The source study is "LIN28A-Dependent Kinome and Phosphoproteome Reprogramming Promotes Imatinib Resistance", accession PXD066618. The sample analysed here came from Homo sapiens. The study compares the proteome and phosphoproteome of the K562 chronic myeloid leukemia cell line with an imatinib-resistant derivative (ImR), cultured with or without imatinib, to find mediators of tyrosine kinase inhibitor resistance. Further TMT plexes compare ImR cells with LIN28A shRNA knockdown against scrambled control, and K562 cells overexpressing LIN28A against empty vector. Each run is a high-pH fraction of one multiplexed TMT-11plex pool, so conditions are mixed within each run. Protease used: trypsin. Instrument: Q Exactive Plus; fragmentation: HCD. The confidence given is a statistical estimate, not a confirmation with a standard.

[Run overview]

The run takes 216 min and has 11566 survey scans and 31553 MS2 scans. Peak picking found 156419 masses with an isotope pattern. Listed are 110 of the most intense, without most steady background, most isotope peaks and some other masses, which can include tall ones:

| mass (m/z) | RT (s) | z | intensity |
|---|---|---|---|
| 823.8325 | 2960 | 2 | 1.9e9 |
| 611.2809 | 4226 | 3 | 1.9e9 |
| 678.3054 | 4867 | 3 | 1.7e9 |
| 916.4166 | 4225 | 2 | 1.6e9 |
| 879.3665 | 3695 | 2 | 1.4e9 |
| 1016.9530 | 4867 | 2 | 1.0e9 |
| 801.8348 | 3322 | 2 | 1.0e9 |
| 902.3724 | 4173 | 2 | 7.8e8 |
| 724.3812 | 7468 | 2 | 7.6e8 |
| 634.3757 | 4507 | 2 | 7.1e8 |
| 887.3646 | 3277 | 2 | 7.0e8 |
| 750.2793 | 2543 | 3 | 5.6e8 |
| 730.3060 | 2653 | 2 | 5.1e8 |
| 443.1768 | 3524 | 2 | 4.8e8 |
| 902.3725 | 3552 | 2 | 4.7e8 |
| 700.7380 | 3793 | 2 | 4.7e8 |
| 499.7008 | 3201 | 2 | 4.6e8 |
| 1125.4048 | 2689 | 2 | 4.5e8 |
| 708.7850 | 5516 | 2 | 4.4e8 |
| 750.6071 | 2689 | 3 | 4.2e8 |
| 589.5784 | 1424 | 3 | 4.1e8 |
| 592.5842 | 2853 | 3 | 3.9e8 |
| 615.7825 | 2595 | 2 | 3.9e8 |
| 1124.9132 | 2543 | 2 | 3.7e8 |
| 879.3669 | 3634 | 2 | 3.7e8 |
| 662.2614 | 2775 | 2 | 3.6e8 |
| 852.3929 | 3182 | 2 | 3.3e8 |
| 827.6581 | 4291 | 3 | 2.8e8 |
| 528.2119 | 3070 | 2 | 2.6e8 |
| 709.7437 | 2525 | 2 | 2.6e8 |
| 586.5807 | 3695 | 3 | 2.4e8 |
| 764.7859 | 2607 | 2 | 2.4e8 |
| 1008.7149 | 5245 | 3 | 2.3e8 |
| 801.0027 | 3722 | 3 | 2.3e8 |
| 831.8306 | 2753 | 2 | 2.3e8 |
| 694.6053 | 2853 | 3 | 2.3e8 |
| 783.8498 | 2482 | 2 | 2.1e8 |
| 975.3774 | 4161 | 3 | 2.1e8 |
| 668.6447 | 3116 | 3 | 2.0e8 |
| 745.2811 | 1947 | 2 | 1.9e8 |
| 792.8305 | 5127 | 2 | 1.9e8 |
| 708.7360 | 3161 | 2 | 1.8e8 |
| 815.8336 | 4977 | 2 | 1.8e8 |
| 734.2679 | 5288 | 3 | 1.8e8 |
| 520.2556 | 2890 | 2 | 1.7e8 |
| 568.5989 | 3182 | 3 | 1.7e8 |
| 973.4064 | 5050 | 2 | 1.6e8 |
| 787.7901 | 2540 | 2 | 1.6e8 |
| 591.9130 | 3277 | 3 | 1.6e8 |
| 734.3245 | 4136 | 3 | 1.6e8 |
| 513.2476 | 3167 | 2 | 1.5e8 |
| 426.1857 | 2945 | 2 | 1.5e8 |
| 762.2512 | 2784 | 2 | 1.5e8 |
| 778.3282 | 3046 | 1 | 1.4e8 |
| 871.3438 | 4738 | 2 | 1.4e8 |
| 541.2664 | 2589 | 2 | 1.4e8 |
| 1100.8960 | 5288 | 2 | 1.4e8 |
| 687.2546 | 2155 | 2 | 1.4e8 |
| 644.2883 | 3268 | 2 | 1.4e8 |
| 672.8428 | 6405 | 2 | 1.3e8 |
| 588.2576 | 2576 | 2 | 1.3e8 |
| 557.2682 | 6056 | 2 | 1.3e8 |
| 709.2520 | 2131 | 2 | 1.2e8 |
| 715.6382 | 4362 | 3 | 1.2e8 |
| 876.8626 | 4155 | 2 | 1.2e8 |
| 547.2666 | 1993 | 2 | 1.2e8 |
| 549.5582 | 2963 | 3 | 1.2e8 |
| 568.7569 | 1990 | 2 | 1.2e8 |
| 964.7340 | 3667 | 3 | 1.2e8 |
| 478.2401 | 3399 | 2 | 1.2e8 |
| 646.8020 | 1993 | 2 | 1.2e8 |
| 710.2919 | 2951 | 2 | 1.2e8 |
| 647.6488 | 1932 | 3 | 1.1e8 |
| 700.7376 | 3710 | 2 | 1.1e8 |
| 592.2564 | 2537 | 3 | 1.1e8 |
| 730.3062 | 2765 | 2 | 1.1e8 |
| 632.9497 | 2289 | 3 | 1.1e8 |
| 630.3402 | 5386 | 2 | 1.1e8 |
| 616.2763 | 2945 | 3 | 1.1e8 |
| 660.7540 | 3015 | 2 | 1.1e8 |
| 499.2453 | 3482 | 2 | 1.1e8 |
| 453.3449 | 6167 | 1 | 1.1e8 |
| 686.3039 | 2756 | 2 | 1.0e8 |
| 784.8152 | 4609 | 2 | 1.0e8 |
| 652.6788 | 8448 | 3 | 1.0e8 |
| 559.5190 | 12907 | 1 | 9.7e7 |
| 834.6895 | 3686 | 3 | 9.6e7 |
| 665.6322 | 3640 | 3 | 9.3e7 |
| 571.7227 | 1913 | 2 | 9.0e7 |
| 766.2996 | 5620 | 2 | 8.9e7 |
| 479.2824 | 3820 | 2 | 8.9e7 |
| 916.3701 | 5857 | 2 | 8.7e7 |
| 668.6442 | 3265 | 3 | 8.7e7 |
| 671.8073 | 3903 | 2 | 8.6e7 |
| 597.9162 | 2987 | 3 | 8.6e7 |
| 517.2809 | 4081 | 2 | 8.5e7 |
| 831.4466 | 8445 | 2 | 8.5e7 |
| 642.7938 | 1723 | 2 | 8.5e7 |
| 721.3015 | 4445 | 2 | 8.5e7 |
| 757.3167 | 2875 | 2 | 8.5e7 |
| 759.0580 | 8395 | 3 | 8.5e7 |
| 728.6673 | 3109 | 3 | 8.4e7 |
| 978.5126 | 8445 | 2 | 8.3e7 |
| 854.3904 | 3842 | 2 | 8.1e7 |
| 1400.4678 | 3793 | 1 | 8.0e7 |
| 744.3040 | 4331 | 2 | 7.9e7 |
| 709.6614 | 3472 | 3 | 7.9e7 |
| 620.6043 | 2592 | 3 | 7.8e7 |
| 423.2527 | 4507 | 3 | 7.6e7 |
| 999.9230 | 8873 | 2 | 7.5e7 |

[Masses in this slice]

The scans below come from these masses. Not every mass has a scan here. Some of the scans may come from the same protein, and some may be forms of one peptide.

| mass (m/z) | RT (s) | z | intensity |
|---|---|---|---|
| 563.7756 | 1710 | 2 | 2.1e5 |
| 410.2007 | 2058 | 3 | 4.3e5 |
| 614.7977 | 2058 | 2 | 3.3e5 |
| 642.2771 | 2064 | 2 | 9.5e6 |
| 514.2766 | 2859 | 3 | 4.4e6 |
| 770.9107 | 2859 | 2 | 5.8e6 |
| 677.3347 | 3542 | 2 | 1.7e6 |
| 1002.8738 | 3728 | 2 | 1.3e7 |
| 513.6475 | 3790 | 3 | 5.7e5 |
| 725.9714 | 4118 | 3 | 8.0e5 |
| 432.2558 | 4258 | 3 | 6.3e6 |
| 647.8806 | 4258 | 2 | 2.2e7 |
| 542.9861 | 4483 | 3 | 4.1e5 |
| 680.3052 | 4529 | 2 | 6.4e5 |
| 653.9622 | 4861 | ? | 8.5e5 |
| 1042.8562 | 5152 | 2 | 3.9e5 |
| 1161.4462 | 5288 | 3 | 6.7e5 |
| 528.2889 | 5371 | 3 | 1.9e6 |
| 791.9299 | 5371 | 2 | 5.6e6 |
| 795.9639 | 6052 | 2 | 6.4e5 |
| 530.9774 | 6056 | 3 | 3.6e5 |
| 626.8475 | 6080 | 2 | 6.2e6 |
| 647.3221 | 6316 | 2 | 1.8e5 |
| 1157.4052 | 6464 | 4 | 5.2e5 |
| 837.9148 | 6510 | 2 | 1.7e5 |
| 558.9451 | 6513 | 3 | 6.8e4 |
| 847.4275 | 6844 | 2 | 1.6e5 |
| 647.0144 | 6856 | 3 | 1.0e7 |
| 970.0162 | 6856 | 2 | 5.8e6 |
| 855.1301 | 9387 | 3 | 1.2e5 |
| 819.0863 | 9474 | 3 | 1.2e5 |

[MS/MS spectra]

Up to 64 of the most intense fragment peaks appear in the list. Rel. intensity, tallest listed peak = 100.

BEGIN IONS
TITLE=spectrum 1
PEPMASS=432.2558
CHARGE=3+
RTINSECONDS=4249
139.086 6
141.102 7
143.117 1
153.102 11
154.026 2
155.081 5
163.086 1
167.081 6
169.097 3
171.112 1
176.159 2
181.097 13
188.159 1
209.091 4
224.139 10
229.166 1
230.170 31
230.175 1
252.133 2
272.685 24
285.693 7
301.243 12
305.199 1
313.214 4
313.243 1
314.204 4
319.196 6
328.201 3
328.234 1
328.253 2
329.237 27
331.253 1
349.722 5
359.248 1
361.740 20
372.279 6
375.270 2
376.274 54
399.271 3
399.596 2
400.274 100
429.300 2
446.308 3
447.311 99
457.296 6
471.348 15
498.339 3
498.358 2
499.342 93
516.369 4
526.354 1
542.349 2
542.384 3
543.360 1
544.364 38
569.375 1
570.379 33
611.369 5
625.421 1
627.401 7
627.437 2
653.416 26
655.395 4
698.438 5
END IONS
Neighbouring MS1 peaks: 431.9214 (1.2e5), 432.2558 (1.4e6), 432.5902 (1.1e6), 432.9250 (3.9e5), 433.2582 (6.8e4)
Peak assignments: 376.27 y1 +K[TMT6plex] | 447.31 y2 +A | 544.36 y3 +P | 272.69 y3^2+ | 329.24 b1 +[TMT6plex]-V | 400.27 b2 +A | 499.34 b3 +V | 570.38 b4 +A | 359.25 y1-17 | 429.30 y2-18 | 526.35 y3-18 | 627.40 y4-98 | 314.20 y4-98^2+ | 698.44 y5-98 | 349.72 y5-98^2+ | 653.42 b5-98 | 301.24 a1 | 372.28 a2 | 471.35 a3 | 542.38 a4 | 399.60 prec-98^3+ | 141.10 internal-PA-28 | 143.12 internal-AV-28 | 169.10 internal-PA | 171.11 internal-AV | 230.17 intact tag
First choice: [TMT6plex]-VAVAT[Phospho]PAK[TMT6plex], 0.99
Source protein: Nucleolin (NCL, P19338)

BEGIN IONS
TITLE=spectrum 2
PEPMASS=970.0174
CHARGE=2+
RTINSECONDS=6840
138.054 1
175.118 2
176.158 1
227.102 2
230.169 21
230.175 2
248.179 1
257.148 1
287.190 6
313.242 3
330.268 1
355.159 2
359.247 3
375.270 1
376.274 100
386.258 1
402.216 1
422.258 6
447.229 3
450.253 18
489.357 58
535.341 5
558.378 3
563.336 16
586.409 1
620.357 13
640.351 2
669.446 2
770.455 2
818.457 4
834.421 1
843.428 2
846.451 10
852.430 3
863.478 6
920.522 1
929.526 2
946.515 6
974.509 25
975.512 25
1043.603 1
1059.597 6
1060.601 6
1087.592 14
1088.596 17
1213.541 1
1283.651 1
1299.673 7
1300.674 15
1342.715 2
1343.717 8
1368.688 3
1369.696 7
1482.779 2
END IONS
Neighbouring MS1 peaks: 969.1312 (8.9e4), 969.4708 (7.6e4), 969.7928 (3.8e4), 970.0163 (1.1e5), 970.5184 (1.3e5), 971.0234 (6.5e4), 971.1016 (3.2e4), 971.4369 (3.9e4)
Peak assignments: 376.27 y1 +K[TMT6plex] | 489.36 y2 +L | 640.35 y3 +C[Trioxidation] | 852.43 y5 +PD | 287.19 b1 +[TMT6plex]-G | 450.25 b2 +Y | 563.34 b3 +L | 620.36 b4 +G | 846.45 b6 +PE | 974.51 b7 +Q | 1087.59 b8 +L | 1299.67 b10 +PD | 359.25 y1-17 | 834.42 y5-18 | 422.26 a2 | 535.34 a3 | 818.46 a6 | 946.52 a7 | 1059.60 a8 | 227.10 internal-PE | 355.16 internal-PEQ | 230.17 intact tag | 975.51 b7 iso1 | 1060.60 a8 iso1 | 1088.60 b8 iso1
First choice: [TMT6plex]-GYLGPEQLPDC[Trioxidation]LK[TMT6plex], 0.90
Source protein: Malate dehydrogenase, mitochondrial (MDH2, P40926)

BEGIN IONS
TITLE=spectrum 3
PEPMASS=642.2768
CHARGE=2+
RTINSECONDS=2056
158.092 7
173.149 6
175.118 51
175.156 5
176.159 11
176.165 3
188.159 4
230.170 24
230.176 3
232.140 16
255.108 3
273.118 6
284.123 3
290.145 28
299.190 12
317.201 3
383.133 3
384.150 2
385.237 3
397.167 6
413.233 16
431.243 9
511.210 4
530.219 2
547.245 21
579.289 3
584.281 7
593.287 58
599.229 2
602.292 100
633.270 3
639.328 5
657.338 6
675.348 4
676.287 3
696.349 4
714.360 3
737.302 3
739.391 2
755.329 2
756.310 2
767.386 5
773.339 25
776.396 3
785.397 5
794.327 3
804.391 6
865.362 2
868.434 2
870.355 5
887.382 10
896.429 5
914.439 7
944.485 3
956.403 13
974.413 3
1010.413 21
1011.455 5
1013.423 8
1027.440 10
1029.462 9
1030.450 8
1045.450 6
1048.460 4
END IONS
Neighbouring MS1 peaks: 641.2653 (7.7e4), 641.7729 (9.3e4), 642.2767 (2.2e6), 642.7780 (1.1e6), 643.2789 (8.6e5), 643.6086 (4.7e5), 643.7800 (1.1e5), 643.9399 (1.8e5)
Peak assignments: 175.12 y1 +R | 290.15 y2 +D | 547.25 y5 +GAE | 676.29 y6 +E | 773.34 y7 +P | 887.38 y8 +N | 397.17 b1 +[TMT6plex]-S[Phospho] | 511.21 b2 +N | 737.30 b4 +PE | 794.33 b5 +G | 865.36 b6 +A | 158.09 y1-17 | 273.12 y2-17 | 530.22 y5-17 | 755.33 y7-18 | 756.31 y7-17 | 870.36 y8-17 | 413.23 b2-98 | 639.33 b4-98 | 696.35 b5-98 | 767.39 b6-98 | 896.43 b7-98 | 1011.46 b8-98 | 593.29 prec-98^2+ | 633.27 prec-18^2+ | 284.12 internal-PEG | 599.23 internal-PEGAED | 230.17 intact tag
First choice: [TMT6plex]-S[Phospho]NPEGAEDR, 0.99
Source protein: BRISC and BRCA1-A complex member 1 (BABAM1, Q9NWV8)

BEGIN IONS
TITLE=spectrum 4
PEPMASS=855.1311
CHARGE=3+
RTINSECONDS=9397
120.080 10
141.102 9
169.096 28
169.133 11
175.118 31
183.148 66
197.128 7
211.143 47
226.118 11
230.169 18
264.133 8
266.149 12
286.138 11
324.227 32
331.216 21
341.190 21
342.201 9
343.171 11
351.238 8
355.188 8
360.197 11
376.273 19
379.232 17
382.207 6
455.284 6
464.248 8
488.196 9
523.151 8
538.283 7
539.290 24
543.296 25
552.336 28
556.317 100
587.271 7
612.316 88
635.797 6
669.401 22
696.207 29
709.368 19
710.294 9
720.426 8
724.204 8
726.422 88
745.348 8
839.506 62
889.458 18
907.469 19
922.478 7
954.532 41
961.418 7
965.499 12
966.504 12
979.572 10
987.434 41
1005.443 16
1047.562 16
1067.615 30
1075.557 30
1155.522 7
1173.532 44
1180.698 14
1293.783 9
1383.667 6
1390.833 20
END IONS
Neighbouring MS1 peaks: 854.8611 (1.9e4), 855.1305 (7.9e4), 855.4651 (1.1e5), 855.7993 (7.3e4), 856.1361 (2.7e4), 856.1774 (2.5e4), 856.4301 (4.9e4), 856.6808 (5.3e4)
Peak assignments: 175.12 y1 +R | 360.20 y3 +GQ | 556.32 y5 +PV | 669.40 y6 +I | 726.42 y7 +G | 839.51 y8 +L | 954.53 y9 +D | 1067.62 y10 +L | 1180.70 y11 +L | 1293.78 y12 +L | 1390.83 y13 +P | 331.22 b1 +[TMT6plex]-T | 543.30 b3 +PD | 710.29 b4 +S[Phospho] | 1005.44 b7 +PPT | 1173.53 b9 +PA | 1383.67 b11 +PL | 343.17 y3-17 | 539.29 y5-17 | 612.32 b4-98 | 709.37 b5-98 | 907.47 b7-98 | 987.43 b7-18 | 1075.56 b9-98 | 1155.52 b9-18 | 141.10 internal-PA-28 | 169.10 internal-PA | 169.13 internal-PV-28 | 183.15 internal-PL-28 | 197.13 internal-PV | 211.14 internal-PL | 266.15 internal-PAP | 286.14 internal-DLG | 324.23 internal-PLL | 342.20 internal-LLD | 379.23 internal-PAPL | 382.21 internal-PVGQ | 455.28 internal-LLLD | 464.25 internal-PPTPA | 552.34 internal-PLLLD | 230.17 intact tag
First choice: [TMT6plex]-TPDS[Phospho]PPTPAPLLLDLGIPVGQR, 0.99
Source protein: Mitogen-activated protein kinase kinase kinase 11 (MAP3K11, Q16584)

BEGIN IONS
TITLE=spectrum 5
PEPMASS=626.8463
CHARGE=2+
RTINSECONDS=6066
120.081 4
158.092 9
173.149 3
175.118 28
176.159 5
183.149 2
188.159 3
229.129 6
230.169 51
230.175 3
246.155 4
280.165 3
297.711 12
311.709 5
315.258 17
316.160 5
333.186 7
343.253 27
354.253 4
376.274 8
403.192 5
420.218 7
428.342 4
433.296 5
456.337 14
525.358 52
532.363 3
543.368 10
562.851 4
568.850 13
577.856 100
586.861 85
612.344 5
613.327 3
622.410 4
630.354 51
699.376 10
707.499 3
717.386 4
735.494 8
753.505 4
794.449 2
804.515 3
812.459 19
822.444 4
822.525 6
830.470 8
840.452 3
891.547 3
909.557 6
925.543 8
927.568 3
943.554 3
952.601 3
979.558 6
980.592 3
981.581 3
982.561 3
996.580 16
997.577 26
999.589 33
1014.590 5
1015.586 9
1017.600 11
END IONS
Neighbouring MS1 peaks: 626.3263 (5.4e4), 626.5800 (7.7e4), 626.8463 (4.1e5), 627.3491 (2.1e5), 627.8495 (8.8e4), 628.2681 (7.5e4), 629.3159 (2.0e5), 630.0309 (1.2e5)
Peak assignments: 175.12 y1 +R | 246.16 y2 +A | 333.19 y3 +S | 420.22 y4 +S | 630.35 y6 +PL | 343.25 b1 +[TMT6plex]-L | 456.34 b2 +L | 158.09 y1-17 | 229.13 y2-17 | 316.16 y3-17 | 403.19 y4-17 | 612.34 y6-18 | 613.33 y6-17 | 699.38 y7-98 | 812.46 y8-98 | 525.36 b3-98 | 622.41 b4-98 | 735.49 b5-98 | 822.53 b6-98 | 909.56 b7-98 | 980.59 b8-98 | 315.26 a1 | 428.34 a2 | 577.86 prec-98^2+ | 230.17 intact tag
First choice: [TMT6plex]-LLS[Phospho]PLSSAR, 0.99
Source protein: Isoform 2 of Ribonucleoprotein PTB-binding 1 (RAVER1, Q8IY67-2)

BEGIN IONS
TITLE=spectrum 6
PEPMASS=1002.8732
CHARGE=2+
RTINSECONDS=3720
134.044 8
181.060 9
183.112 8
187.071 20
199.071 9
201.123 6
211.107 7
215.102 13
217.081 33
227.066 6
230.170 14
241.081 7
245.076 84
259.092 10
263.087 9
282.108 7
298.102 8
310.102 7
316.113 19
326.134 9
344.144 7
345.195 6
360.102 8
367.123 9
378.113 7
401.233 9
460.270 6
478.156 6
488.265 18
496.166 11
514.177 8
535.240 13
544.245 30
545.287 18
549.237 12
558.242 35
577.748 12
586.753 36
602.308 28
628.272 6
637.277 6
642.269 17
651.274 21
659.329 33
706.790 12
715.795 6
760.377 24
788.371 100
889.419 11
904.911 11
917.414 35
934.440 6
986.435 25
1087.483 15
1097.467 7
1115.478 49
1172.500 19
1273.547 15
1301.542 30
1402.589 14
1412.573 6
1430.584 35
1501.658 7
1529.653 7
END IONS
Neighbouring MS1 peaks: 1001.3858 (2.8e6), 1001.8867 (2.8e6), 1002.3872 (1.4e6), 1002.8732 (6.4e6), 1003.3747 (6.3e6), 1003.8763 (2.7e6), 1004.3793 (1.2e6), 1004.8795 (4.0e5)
Peak assignments: 134.04 y1 +D | 263.09 y2 +E | 378.11 y3 +D | 401.23 b3 +[TMT6plex]-GGG | 488.27 b4 +S | 545.29 b5 +G | 602.31 b6 +G | 659.33 b7 +G | 788.37 b8 +E | 917.41 b9 +E | 245.08 y2-18 | 360.10 y3-18 | 986.44 b10-98 | 1115.48 b11-98 | 1172.50 b12-98 | 1301.54 b13-98 | 1430.58 b14-98 | 1529.65 b15-98 | 460.27 a4 | 760.38 a8 | 889.42 a9 | 187.07 internal-GE | 215.10 internal-VD | 241.08 internal-EE-18 | 259.09 internal-EE | 298.10 internal-GEE-18 | 316.11 internal-GEE | 326.13 internal-EVD-18 | 344.14 internal-EVD | 230.17 intact tag
First choice: [TMT6plex]-GGGSGGGEES[Phospho]EGEEVDED, 0.99
Source protein: Transcriptional regulator protein Pur-beta (PURB, Q96QR8)

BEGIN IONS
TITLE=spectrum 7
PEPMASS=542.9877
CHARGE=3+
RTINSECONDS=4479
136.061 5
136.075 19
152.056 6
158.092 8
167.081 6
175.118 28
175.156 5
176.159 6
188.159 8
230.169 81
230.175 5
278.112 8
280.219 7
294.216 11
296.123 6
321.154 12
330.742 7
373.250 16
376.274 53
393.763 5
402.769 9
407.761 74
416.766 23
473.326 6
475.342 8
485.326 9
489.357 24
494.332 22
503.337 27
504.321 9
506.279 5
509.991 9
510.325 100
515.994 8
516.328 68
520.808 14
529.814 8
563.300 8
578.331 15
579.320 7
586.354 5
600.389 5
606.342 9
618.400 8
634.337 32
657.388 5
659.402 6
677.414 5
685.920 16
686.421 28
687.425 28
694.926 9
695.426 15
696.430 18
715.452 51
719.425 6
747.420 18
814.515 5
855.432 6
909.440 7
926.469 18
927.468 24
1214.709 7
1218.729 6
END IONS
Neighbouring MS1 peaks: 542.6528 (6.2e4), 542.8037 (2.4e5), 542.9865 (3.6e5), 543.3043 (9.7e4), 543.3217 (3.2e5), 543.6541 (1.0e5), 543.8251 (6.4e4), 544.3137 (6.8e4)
Peak assignments: 376.27 y1 +K[TMT6plex] | 489.36 y2 +I | 618.40 y3 +E | 715.45 y4 +P | 294.22 b1^2+ +[TMT6plex]-K[TMT6plex] | 373.25 b3^2+ +TG | 600.39 y3-18 | 814.52 b4-98 | 407.76 b4-98^2+ | 520.81 b6-98^2+ | 510.33 prec-98^3+ | 230.17 intact tag
First choice: [TMT6plex]-K[TMT6plex]TGS[Phospho]PEIK[TMT6plex], 0.99
Source protein: Histone-lysine N-methyltransferase NSD3 (NSD3, Q9BZ95)
Another precursor seems to contribute: [TMT6plex]-FEGAIYR [z=2] - 175.12 y1 | 506.28 b2 | 563.30 b3 | 579.32 y5 | 634.34 b4 | 747.42 b5

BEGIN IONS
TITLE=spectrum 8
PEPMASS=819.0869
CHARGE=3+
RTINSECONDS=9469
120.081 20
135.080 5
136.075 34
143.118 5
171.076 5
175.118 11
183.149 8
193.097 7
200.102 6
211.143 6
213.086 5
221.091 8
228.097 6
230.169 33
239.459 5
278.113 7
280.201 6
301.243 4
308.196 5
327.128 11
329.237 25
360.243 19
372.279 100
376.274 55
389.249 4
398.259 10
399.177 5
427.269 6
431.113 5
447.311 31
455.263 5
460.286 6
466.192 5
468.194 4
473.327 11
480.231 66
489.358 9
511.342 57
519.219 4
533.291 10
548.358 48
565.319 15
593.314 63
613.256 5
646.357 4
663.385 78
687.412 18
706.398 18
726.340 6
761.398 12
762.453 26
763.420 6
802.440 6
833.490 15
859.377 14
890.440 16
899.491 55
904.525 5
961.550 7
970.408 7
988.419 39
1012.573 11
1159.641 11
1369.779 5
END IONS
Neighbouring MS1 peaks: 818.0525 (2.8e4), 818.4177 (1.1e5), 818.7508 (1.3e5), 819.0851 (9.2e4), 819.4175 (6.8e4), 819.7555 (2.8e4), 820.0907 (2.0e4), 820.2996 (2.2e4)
Peak assignments: 175.12 y1 +R | 389.25 y3 +TI | 460.29 y4 +A | 687.41 y6 +NI | 802.44 y7 +D | 899.49 y8 +P | 1012.57 y9 +I | 1159.64 y10 +F | 1369.78 y12 +PL | 859.38 b5 | 988.42 b6 +E | 533.29 b3-98 | 613.26 b3-18 | 726.34 b4-18 | 761.40 b5-98 | 890.44 b6-98 | 970.41 b6-18 | 308.20 internal-PPL | 327.13 internal-PDN | 455.26 internal-PPLF | 120.08 F immonium | 230.17 intact tag
First choice: [TMT6plex]-S[Phospho]FSLDEPPLFIPDNIATIR at M+1, 0.85 or [TMT6plex]-SFS[Phospho]LDEPPLFIPDNIATIR at M+1, 0.15
Localization is not certain.
Source protein: PHD finger protein 3 (PHF3, Q92576)

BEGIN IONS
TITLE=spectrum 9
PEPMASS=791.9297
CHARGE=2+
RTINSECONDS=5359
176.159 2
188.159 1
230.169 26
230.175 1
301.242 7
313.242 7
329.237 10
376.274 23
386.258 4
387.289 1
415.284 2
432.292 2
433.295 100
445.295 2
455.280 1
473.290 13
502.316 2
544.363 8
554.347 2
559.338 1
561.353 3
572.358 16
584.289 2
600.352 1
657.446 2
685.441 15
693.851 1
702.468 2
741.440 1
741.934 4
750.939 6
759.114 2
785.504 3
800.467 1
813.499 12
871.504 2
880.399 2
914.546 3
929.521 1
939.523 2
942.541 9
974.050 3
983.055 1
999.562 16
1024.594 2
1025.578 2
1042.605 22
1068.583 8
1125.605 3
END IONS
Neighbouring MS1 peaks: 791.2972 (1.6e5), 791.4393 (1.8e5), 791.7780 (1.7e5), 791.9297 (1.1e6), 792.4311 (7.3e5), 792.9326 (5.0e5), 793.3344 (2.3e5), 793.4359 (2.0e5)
Peak assignments: 376.27 y1 +K[TMT6plex] | 433.30 y2 +G | 584.29 y3 +C[Trioxidation] | 329.24 b1 +[TMT6plex]-V | 386.26 b2 +G | 473.29 b3 +S | 572.36 b4 +V | 685.44 b5 +L | 813.50 b6 +Q | 942.54 b7 +E | 999.56 b8 +G | 415.28 y2-18 | 880.40 y6-18 | 455.28 b3-18 | 554.35 b4-18 | 301.24 a1 | 445.30 a3 | 544.36 a4 | 657.45 a5 | 785.50 a6 | 914.55 a7 | 230.17 intact tag
First choice: [TMT6plex]-VGSVLQEGC[Trioxidation]GK[TMT6plex], 0.90
Source protein: Succinate dehydrogenase [ubiquinone] flavoprotein subunit, mitochondrial (SDHA, P31040)

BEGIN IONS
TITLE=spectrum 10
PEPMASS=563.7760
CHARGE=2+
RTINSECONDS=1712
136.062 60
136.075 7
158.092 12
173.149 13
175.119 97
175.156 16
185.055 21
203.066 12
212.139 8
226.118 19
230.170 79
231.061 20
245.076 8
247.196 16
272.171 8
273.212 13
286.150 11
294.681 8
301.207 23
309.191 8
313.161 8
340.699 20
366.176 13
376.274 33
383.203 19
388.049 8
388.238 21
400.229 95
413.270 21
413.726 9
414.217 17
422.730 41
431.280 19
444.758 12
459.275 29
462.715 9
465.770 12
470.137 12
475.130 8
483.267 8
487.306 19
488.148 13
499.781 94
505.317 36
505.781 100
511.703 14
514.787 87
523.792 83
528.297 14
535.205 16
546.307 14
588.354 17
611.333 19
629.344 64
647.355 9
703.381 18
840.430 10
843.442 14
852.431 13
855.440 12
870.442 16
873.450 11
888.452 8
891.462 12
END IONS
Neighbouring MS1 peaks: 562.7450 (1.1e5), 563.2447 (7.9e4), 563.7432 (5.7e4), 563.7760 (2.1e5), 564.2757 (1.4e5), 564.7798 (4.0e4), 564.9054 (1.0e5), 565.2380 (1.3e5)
Peak assignments: 175.12 y1 +R | 400.23 y3 +PQ | 301.21 b1 +[TMT6plex]-A | 388.24 b2 +S | 459.28 b3 +A | 546.31 b4 +S | 158.09 y1-17 | 286.15 y2-17 | 383.20 y3-17 | 483.27 y4-98 | 528.30 b4-18 | 629.34 b5-98 | 273.21 a1 | 431.28 a3 | 514.79 prec-98^2+ | 230.17 intact tag
First choice: [TMT6plex]-ASAST[Phospho]PQR, 0.95
Source protein: Tyrosine-protein kinase transmembrane receptor ROR2 (ROR2, Q01974)

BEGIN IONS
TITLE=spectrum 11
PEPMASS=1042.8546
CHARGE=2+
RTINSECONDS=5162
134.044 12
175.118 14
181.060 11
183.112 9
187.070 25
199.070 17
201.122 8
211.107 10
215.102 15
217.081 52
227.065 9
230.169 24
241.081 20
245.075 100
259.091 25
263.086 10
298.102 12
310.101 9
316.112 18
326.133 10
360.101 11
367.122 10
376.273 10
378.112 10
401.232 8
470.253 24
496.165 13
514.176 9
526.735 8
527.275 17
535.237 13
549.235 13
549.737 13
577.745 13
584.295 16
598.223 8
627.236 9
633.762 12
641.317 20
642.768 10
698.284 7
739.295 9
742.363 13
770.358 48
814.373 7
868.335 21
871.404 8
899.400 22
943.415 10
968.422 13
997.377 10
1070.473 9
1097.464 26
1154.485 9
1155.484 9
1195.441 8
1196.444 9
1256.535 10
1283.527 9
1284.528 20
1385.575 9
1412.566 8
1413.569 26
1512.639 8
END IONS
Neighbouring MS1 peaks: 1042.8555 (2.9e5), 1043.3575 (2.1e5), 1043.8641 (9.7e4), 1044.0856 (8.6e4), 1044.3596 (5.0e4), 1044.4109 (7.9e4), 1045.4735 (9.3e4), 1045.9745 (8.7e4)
Compared with scan 6, the neutral mass is about 79.96 Da heavier. Shared peaks include scan 6's b3, y1, y2 and y3. Shifted by that mass: scan 6's b7 to 739.30, b8 to 868.34, b9 to 997.38.
Peak assignments: 134.04 y1 +D | 263.09 y2 +E | 378.11 y3 +D | 401.23 b3 +[TMT6plex]-GGG | 739.30 b7 | 868.34 b8 +E | 997.38 b9 +E | 245.08 y2-18 | 360.10 y3-18 | 470.25 b4-98 | 527.28 b5-98 | 584.30 b6-98 | 641.32 b7-98 | 770.36 b8-98 | 899.40 b9-98 | 1195.44 b11-98 | 298.10 internal-GEE-18 | 316.11 internal-GEE | 230.17 intact tag | 1196.44 b11-98 iso1
First choice: [TMT6plex]-GGGS[Phospho]GGGEES[Phospho]EGEEVDED, 0.99
Source protein: Transcriptional regulator protein Pur-beta (PURB, Q96QR8)

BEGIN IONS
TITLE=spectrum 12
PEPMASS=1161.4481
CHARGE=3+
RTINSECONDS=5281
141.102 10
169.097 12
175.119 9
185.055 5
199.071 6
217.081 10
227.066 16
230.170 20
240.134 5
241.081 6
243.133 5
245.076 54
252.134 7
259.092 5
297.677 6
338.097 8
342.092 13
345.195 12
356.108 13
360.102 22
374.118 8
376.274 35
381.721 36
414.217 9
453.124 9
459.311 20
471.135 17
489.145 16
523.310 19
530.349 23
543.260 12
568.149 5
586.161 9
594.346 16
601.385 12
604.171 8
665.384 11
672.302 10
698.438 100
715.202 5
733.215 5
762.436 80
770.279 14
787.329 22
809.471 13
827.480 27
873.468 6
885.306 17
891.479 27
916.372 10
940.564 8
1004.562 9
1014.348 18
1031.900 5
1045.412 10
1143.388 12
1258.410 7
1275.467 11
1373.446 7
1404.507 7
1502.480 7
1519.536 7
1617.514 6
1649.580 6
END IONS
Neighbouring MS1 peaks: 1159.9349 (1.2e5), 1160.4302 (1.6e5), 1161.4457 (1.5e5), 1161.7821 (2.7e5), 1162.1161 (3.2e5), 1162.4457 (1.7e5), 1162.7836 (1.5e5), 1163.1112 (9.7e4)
Peak assignments: 376.27 y1 +K[TMT6plex] | 523.31 y2 +M[Oxidation] | 594.35 y3 +A | 297.68 y3^2+ | 665.38 y4 +A | 762.44 y5 +P | 381.72 y5^2+ | 891.48 y6 +E | 1004.56 y7 +I | 345.20 b1 +[TMT6plex]-D | 770.28 b4 +S[Phospho]EE | 885.31 b5 +D | 1014.35 b6 +E | 1143.39 b7 +E | 1258.41 b8 +D | 1373.45 b9 +D | 1502.48 b10 +E | 1617.51 b11 +D | 459.31 y2-64 | 530.35 y3-64 | 601.39 y4-64 | 698.44 y5-64 | 827.48 y6-64 | 873.47 y6-18 | 940.56 y7-64 | 414.22 b2-98 | 543.26 b3-98 | 672.30 b4-98 | 787.33 b5-98 | 916.37 b6-98 | 1045.41 b7-98 | 1275.47 b9-98 | 1404.51 b10-98 | 1519.54 b11-98 | 141.10 internal-PA-28 | 169.10 internal-PA | 217.08 internal-ED-28 | 227.07 internal-ED-18 | 240.13 internal-PAA | 241.08 internal-EE-18 | 243.13 internal-EI | 245.08 internal-ED | 259.09 internal-EE | 342.09 internal-EDD-18 | 356.11 internal-EED-18 | 360.10 internal-EDD | 374.12 internal-EED | 489.15 internal-DEED | 230.17 intact tag
First choice: [TMT6plex]-DS[Phospho]EEDEEDDEDEDEDEDEIEPAAM[Oxidation]K[TMT6plex], 0.99
Source protein: Nucleolin (NCL, P19338)

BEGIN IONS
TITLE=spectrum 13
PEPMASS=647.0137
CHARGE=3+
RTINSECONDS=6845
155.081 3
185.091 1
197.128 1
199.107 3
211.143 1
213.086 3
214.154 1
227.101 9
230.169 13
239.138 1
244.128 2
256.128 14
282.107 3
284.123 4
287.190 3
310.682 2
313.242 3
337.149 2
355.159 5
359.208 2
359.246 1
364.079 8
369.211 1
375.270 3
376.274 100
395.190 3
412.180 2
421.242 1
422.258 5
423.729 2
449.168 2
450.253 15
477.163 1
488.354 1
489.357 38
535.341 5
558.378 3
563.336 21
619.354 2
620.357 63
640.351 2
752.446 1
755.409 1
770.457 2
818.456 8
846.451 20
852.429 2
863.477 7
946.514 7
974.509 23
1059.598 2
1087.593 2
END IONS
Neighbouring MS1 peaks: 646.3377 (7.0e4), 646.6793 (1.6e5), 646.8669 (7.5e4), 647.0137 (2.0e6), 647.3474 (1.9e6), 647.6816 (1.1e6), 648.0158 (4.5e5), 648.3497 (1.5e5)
Same neutral mass as scan 2, at another charge and at about the same time. The peaks in common include scan 2's b4, b6, b7, b8, y1, y2, y3 and y5.
Peak assignments: 376.27 y1 +K[TMT6plex] | 489.36 y2 +L | 640.35 y3 +C[Trioxidation] | 852.43 y5 +PD | 287.19 b1 +[TMT6plex]-G | 450.25 b2 +Y | 563.34 b3 +L | 620.36 b4 +G | 846.45 b6 +PE | 974.51 b7 +Q | 1087.59 b8 +L | 359.25 y1-17 | 422.26 a2 | 535.34 a3 | 818.46 a6 | 946.51 a7 | 1059.60 a8 | 155.08 internal-GP | 185.09 internal-PD-28 | 199.11 internal-PE-28 | 211.14 internal-LP | 213.09 internal-PD | 227.10 internal-PE | 284.12 internal-GPE | 337.15 internal-PEQ-18 | 355.16 internal-PEQ | 364.08 internal-PDC[Trioxidation] | 412.18 internal-GPEQ | 477.16 internal-LPDC[Trioxidation] | 230.17 intact tag
First choice: [TMT6plex]-GYLGPEQLPDC[Trioxidation]LK[TMT6plex], 0.90
Source protein: Malate dehydrogenase, mitochondrial (MDH2, P40926)

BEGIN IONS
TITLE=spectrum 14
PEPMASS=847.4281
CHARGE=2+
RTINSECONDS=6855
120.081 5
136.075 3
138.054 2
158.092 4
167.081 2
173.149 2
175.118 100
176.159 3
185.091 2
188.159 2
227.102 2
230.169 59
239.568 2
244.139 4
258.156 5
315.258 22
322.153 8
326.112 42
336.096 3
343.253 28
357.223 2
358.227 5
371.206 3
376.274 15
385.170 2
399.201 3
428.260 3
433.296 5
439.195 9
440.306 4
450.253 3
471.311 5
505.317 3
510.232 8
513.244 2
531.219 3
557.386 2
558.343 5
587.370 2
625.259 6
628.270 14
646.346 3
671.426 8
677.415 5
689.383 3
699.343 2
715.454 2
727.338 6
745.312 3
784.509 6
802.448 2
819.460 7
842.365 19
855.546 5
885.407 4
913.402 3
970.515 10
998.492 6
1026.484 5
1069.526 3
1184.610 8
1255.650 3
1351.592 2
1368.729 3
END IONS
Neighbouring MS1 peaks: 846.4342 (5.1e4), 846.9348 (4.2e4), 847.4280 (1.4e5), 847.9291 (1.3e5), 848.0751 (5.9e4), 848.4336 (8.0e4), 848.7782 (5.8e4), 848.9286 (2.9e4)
Peak assignments: 175.12 y1 +R | 326.11 y2 +C[Trioxidation] | 439.20 y3 +L | 510.23 y4 +A | 625.26 y5 +D | 1351.59 y12 | 343.25 b1 +[TMT6plex]-L | 440.31 b2 +P | 970.52 b7 | 1184.61 b9 +VD | 1255.65 b10 +A | 1368.73 b11 +L | 158.09 y1-17 | 315.26 a1 | 399.20 internal-PPGF | 513.24 internal-PPGFN | 531.22 internal-PGFND | 628.27 internal-PPGFND | 120.08 F immonium | 230.17 intact tag
First choice: [TMT6plex]-LPPGFNDVDALC[Trioxidation]R, 0.90
Source protein: Isoform 2 of Ribonucleoprotein PTB-binding 1 (RAVER1, Q8IY67-2) (or a close relative)

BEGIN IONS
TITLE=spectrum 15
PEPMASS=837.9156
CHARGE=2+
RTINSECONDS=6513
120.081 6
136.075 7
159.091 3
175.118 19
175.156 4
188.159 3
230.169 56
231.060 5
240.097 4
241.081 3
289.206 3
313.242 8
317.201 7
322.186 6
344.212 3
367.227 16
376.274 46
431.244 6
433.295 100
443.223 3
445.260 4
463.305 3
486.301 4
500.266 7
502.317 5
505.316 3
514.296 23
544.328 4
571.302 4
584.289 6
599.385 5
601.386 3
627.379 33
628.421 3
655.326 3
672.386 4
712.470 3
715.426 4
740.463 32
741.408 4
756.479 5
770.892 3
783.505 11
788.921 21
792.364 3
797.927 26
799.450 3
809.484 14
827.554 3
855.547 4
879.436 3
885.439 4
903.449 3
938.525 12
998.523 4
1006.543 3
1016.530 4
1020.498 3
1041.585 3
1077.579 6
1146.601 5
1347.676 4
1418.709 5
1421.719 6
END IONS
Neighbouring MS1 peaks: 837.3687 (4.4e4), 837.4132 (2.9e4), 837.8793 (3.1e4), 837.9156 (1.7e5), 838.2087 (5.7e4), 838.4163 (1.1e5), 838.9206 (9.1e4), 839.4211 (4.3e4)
Peak assignments: 175.12 y1 +R | 1006.54 y7 | 1077.58 y8 +A | 317.20 b1 +[TMT6plex]-S | 431.24 b2 +N | 1146.60 y9-98 | 500.27 b3-98 | 571.30 b4-98 | 885.44 b6-98 | 998.52 b7-98 | 289.21 a1 | 788.92 prec-98^2+ | 136.08 Y immonium | 159.09 W immonium | 230.17 intact tag
First choice: [TMT6plex]-SNS[Phospho]AWQIYLQR, 0.99
Source protein: Misshapen-like kinase 1 (MINK1, Q8N4C8)

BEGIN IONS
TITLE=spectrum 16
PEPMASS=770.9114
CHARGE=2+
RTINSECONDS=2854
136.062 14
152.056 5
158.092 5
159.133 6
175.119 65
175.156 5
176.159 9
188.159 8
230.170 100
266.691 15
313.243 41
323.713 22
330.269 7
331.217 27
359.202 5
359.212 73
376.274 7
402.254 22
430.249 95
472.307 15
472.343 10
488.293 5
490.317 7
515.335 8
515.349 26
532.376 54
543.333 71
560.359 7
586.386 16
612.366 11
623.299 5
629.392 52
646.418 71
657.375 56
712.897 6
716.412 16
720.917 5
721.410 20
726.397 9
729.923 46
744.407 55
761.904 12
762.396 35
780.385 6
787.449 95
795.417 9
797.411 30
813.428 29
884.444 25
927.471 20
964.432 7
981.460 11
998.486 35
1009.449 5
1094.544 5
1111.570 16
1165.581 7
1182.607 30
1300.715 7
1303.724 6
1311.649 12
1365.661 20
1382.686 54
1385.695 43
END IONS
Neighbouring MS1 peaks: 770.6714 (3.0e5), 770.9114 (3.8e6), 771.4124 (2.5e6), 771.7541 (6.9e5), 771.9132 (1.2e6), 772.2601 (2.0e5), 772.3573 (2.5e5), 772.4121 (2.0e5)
Peak assignments: 175.12 y1 +R | 532.38 y2 +K[TMT6plex] | 646.42 y3 +N | 797.41 y4 +C[Trioxidation] | 884.44 y5 +S | 998.49 y6 +N | 1111.57 y7 +L | 1182.61 y8 +A | 359.21 b1 +[TMT6plex]-E | 430.25 b2 +A | 543.33 b3 +L | 657.38 b4 +N | 744.41 b5 +S | 1009.45 b7 +C[Trioxidation]N | 158.09 y1-17 | 515.35 y2-17 | 629.39 y3-17 | 780.39 y4-17 | 981.46 y6-17 | 1094.54 y7-17 | 1165.58 y8-17 | 726.40 b5-18 | 331.22 a1 | 402.25 a2 | 515.34 a3 | 716.41 a5 | 761.90 prec-18^2+ | 762.40 prec-17^2+ | 472.31 internal-NK[TMT6plex] | 623.30 internal-C[Trioxidation]NK[TMT6plex] | 230.17 intact tag
First choice: [TMT6plex]-EALNSC[Trioxidation]NK[TMT6plex]R, 0.90
Source protein: Nucleolin (NCL, P19338)

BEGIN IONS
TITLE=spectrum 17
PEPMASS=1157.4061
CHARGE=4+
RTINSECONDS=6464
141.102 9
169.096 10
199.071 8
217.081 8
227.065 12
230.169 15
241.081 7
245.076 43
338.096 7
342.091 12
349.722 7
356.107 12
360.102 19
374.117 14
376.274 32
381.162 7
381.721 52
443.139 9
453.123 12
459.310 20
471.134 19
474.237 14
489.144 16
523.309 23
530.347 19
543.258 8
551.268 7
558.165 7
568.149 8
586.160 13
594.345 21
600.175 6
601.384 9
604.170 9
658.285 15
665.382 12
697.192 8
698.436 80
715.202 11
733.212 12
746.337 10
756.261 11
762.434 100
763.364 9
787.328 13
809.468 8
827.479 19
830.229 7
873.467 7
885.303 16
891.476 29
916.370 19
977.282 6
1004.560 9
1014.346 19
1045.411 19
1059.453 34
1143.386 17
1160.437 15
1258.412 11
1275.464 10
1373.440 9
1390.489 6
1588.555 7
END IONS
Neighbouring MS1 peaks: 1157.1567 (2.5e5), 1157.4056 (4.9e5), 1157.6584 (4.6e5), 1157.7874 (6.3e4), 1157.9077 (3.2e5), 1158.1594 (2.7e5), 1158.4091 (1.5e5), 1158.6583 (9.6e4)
Peak assignments: 376.27 y1 +K[TMT6plex] | 523.31 y2 +M[Oxidation] | 594.35 y3 +A | 665.38 y4 +A | 762.43 y5 +P | 381.72 y5^2+ | 891.48 y6 +E | 1004.56 y7 +I | 474.24 b2 +[TMT6plex]-ED | 756.26 b4 +S[Phospho]D | 885.30 b5 +E | 1014.35 b6 +E | 1143.39 b7 +E | 1258.41 b8 +D | 1373.44 b9 +D | 459.31 y2-64 | 530.35 y3-64 | 601.38 y4-64 | 698.44 y5-64 | 349.72 y5-64^2+ | 827.48 y6-64 | 873.47 y6-18 | 543.26 b3-98 | 658.29 b4-98 | 787.33 b5-98 | 916.37 b6-98 | 1045.41 b7-98 | 1160.44 b8-98 | 1275.46 b9-98 | 1390.49 b10-98 | 141.10 internal-PA-28 | 169.10 internal-PA | 217.08 internal-DE-28 | 227.07 internal-DE-18 | 245.08 internal-DE | 342.09 internal-EDD-18 | 356.11 internal-DEE-18 | 360.10 internal-EDD | 374.12 internal-DEE | 489.14 internal-EEDD | 230.17 intact tag
First choice: [TMT6plex]-EDS[Phospho]DEEEDDDS[Phospho]EEDEEDDEDEDEDEDEIEPAAM[Oxidation]K[TMT6plex] at M+1, 0.90
Source protein: Nucleolin (NCL, P19338)

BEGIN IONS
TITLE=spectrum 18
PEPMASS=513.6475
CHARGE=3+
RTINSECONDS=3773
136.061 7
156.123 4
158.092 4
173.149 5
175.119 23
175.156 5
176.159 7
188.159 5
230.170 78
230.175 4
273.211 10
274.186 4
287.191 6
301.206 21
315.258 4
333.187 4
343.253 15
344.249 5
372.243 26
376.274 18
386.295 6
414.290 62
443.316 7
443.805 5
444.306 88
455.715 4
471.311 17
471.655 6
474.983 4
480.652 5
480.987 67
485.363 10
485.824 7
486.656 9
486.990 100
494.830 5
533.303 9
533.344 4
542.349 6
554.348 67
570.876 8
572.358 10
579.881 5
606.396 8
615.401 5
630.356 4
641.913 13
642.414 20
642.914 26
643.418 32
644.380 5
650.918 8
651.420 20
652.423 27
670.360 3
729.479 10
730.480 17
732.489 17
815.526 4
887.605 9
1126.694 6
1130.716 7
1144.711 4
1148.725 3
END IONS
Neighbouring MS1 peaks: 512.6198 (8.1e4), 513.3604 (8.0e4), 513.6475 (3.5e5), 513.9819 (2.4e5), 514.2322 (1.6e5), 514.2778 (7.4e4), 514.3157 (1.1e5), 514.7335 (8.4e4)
Peak assignments: 376.27 y1 +K[TMT6plex] | 887.61 y4 +PGK[TMT6plex] | 444.31 y4^2+ | 301.21 b1 +[TMT6plex]-A | 372.24 b2 +A | 471.31 b3 +V | 485.82 y5-98^2+ | 570.88 y7-98^2+ | 554.35 b4-98 | 533.34 b7-98^2+ | 273.21 a1 | 344.25 a2 | 443.32 a3 | 480.99 prec-98^3+ | 230.17 intact tag
First choice: [TMT6plex]-AAVT[Phospho]PGK[TMT6plex]K[TMT6plex], 0.99
Source protein: Nucleolin (NCL, P19338)

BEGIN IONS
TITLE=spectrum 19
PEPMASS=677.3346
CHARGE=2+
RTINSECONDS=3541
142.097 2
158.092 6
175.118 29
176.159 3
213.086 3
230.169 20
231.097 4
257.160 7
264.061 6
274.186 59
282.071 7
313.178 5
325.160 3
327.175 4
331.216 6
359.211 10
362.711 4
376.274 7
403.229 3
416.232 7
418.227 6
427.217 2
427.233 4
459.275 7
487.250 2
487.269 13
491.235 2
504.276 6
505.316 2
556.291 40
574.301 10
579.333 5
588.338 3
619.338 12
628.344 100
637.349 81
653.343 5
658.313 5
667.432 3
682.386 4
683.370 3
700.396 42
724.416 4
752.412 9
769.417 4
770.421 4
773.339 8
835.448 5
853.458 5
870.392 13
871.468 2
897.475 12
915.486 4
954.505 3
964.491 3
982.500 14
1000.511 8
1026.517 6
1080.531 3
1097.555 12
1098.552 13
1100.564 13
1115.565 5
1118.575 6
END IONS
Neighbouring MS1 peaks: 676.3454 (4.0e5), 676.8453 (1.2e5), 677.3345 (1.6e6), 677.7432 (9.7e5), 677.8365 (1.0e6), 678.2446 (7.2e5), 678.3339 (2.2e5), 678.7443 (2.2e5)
Peak assignments: 175.12 y1 +R | 274.19 y2 +V | 403.23 y3 +E | 504.28 y4 +T | 700.40 y6 +PV | 359.21 b1 +[TMT6plex]-E | 416.23 b2 +G | 487.27 b3 +A | 158.09 y1-17 | 257.16 y2-17 | 487.25 y4-17 | 682.39 y6-18 | 683.37 y6-17 | 769.42 y7-98 | 897.48 y9-98 | 556.29 b4-98 | 653.34 b5-98 | 752.41 b6-98 | 853.46 b7-98 | 982.50 b8-98 | 331.22 a1 | 459.28 a3 | 628.34 prec-98^2+ | 213.09 internal-TE-18 | 231.10 internal-TE | 427.22 internal-PVTE | 230.17 intact tag
First choice: [TMT6plex]-EGAS[Phospho]PVTEVR, 0.99
Source protein: Zinc finger and BTB domain-containing protein 21 (ZBTB21, Q9ULJ3)

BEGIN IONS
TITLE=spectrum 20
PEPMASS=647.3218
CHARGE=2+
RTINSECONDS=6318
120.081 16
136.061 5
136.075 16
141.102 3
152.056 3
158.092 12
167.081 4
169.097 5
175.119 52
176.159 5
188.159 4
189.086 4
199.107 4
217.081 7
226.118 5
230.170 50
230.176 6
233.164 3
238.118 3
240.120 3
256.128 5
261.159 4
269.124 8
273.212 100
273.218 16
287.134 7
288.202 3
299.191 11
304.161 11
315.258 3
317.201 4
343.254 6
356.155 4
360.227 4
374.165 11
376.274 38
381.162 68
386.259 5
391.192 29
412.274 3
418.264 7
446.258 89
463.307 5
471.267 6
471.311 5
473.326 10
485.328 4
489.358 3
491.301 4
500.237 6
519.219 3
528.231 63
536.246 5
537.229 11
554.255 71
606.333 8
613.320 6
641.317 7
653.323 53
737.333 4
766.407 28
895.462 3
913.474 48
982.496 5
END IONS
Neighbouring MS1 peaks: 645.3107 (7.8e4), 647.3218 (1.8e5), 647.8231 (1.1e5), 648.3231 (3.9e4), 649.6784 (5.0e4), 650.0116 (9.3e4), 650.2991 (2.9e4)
Peak assignments: 175.12 y1 +R | 304.16 y2 +E | 391.19 y3 +S | 554.26 y4 +Y | 653.32 y5 +V | 766.41 y6 +L | 913.47 y7 +F | 381.16 b1 +[TMT6plex]-C[Trioxidation] | 528.23 b2 +F | 641.32 b3 +L | 158.09 y1-17 | 287.13 y2-17 | 374.17 y3-17 | 536.25 y4-18 | 537.23 y4-17 | 895.46 y7-18 | 500.24 a2 | 613.32 a3 | 189.09 internal-SE-28 | 217.08 internal-SE | 233.16 internal-FL-28 | 261.16 internal-FL | 360.23 internal-FLV | 120.08 F immonium | 136.08 Y immonium | 230.17 intact tag
First choice: [TMT6plex]-C[Trioxidation]FLVYSER, 0.90
Source protein: Isoform 2 of Ribonucleoprotein PTB-binding 1 (RAVER1, Q8IY67-2) (or a close relative)

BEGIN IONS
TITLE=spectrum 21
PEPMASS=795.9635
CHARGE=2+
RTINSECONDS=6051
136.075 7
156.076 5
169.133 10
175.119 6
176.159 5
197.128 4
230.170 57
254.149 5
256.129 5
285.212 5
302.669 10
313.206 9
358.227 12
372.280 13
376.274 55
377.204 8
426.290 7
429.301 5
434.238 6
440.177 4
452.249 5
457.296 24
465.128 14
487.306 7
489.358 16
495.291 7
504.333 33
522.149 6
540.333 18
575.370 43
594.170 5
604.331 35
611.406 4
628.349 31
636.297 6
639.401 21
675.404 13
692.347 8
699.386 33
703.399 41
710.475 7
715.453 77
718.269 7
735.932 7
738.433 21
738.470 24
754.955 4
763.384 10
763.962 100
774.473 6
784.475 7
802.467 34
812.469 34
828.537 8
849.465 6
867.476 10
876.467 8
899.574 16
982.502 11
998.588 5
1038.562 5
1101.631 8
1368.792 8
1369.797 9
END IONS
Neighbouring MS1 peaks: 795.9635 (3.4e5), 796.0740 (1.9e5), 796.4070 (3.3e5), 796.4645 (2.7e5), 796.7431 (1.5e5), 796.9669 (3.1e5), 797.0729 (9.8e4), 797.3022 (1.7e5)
Peak assignments: 376.27 y1 +K[TMT6plex] | 489.36 y2 +L | 715.45 y4 +PE | 828.54 y5 +I | 899.57 y6 +A | 1101.63 y8 +SD | 377.20 b1 +[TMT6plex]-M[Oxidation] | 692.35 b4 +ISD | 763.38 b5 +A | 876.47 b6 +I | 426.29 b2-64 | 628.35 b4-64 | 699.39 b5-64 | 812.47 b6-64 | 1038.56 b8-64 | 763.96 prec-64^2+ | 230.17 intact tag
First choice: [TMT6plex]-M[Oxidation]ISDAIPELK[TMT6plex], 0.99
Source protein: Malate dehydrogenase, mitochondrial (MDH2, P40926)

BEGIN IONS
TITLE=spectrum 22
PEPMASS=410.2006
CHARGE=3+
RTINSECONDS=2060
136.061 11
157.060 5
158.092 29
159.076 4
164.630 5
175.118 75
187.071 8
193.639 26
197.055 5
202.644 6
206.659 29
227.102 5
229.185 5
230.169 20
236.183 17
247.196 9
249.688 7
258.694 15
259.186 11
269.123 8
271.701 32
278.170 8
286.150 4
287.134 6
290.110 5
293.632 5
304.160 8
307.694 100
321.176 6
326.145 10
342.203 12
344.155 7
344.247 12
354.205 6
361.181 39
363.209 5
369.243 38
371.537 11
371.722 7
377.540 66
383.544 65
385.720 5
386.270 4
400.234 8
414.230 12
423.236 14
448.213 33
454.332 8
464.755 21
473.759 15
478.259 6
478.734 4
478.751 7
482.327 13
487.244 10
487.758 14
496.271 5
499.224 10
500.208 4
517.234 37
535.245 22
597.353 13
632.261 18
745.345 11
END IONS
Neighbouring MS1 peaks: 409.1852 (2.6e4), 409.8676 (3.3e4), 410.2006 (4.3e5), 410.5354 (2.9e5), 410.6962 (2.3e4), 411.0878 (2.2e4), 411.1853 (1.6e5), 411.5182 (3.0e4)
Peak assignments: 175.12 y1 +R | 304.16 y2 +E | 361.18 y3 +G | 448.21 y4 +S | 386.27 b1 +[TMT6plex]-R | 193.64 b1^2+ | 307.69 b3^2+ +LD | 158.09 y1-17 | 286.15 y2-18 | 287.13 y2-17 | 344.16 y3-17 | 517.23 y5-98 | 632.26 y6-98 | 745.35 y7-98 | 482.33 b2-17 | 597.35 b3-17 | 342.20 b4-98^2+ | 385.72 b5-98^2+ | 414.23 b6-98^2+ | 478.75 b7-98^2+ | 377.54 prec-98^3+ | 159.08 internal-GE-28 | 187.07 internal-GE | 230.17 intact tag
First choice: [TMT6plex]-RLDS[Phospho]SGER, 0.98
Source protein: E3 ubiquitin-protein ligase HECTD1 (HECTD1, Q9ULT8)

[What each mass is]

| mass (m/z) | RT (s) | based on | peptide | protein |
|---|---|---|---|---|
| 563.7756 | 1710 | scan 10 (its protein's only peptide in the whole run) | [TMT6plex]-ASAST[Phospho]PQR | ROR2 (rests on one peptide) |
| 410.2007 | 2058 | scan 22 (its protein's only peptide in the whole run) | [TMT6plex]-RLDS[Phospho]SGER | HECTD1 (rests on one peptide) |
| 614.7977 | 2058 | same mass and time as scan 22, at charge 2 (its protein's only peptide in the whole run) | [TMT6plex]-RLDS[Phospho]SGER | HECTD1 (rests on one peptide) |
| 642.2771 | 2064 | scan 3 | [TMT6plex]-S[Phospho]NPEGAEDR | BABAM1 |
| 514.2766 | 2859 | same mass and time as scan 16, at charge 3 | [TMT6plex]-EALNSC[Trioxidation]NK[TMT6plex]R | NCL |
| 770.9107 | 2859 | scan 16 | [TMT6plex]-EALNSC[Trioxidation]NK[TMT6plex]R | NCL |
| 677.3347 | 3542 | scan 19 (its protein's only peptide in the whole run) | [TMT6plex]-EGAS[Phospho]PVTEVR | ZBTB21 (rests on one peptide) |
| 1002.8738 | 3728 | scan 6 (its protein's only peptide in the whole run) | [TMT6plex]-GGGSGGGEES[Phospho]EGEEVDED | PURB (rests on one peptide) |
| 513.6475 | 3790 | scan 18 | [TMT6plex]-AAVT[Phospho]PGK[TMT6plex]K[TMT6plex] | NCL |
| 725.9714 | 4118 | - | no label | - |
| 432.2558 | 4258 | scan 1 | [TMT6plex]-VAVAT[Phospho]PAK[TMT6plex] | NCL |
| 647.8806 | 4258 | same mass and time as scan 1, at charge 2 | [TMT6plex]-VAVAT[Phospho]PAK[TMT6plex] | NCL |
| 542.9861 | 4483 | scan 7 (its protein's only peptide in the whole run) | [TMT6plex]-K[TMT6plex]TGS[Phospho]PEIK[TMT6plex] | NSD3 (rests on one peptide) |
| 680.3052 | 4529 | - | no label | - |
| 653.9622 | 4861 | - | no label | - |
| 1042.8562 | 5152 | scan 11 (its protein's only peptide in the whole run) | [TMT6plex]-GGGS[Phospho]GGGEES[Phospho]EGEEVDED | PURB (rests on one peptide) |
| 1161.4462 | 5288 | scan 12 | [TMT6plex]-DS[Phospho]EEDEEDDEDEDEDEDEIEPAAM[Oxidation]K[TMT6plex] | NCL |
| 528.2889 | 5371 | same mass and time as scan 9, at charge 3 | [TMT6plex]-VGSVLQEGC[Trioxidation]GK[TMT6plex] | SDHA |
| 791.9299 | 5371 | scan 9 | [TMT6plex]-VGSVLQEGC[Trioxidation]GK[TMT6plex] | SDHA |
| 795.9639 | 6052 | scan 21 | [TMT6plex]-M[Oxidation]ISDAIPELK[TMT6plex] | MDH2 |
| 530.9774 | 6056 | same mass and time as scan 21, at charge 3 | [TMT6plex]-M[Oxidation]ISDAIPELK[TMT6plex] | MDH2 |
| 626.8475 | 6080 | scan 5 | [TMT6plex]-LLS[Phospho]PLSSAR | RAVER1 |
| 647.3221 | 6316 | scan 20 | [TMT6plex]-C[Trioxidation]FLVYSER | RAVER1 (or a close relative) |
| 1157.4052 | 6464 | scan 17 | [TMT6plex]-EDS[Phospho]DEEEDDDS[Phospho]EEDEEDDEDEDEDEDEIEPAAM[Oxidation]K[TMT6plex] at M+1 | NCL |
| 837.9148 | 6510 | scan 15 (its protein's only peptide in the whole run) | [TMT6plex]-SNS[Phospho]AWQIYLQR | MINK1 (rests on one peptide) |
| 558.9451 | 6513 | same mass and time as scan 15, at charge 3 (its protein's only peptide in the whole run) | [TMT6plex]-SNS[Phospho]AWQIYLQR | MINK1 (rests on one peptide) |
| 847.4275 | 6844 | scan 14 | [TMT6plex]-LPPGFNDVDALC[Trioxidation]R | RAVER1 (or a close relative) |
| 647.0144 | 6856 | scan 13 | [TMT6plex]-GYLGPEQLPDC[Trioxidation]LK[TMT6plex] | MDH2 |
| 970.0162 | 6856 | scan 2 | [TMT6plex]-GYLGPEQLPDC[Trioxidation]LK[TMT6plex] | MDH2 |
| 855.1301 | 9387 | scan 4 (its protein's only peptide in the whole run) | [TMT6plex]-TPDS[Phospho]PPTPAPLLLDLGIPVGQR | MAP3K11 (rests on one peptide) |
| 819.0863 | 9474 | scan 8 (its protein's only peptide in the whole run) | [TMT6plex]-S[Phospho]FSLDEPPLFIPDNIATIR at M+1 (site uncertain) | PHF3 (rests on one peptide) |

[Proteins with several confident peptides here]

- Scans 1, 12, 16, 17 and 18: 5 peptides of Nucleolin (NCL, P19338). These scans cover residues 72-79, 81-88, 143-176 and 538-546 of its 710 residues.
- Scans 2, 13 and 21: 2 peptides of Malate dehydrogenase, mitochondrial (MDH2, P40926). These scans cover residues 79-91 and 315-324 of its 338 residues.
- Scans 5, 14 and 20: 3 peptides of Isoform 2 of Ribonucleoprotein PTB-binding 1 (RAVER1, Q8IY67-2). These scans cover residues 161-168, 228-240 and 565-573 of its 739 residues. 2 of the peptides could also come from a close relative.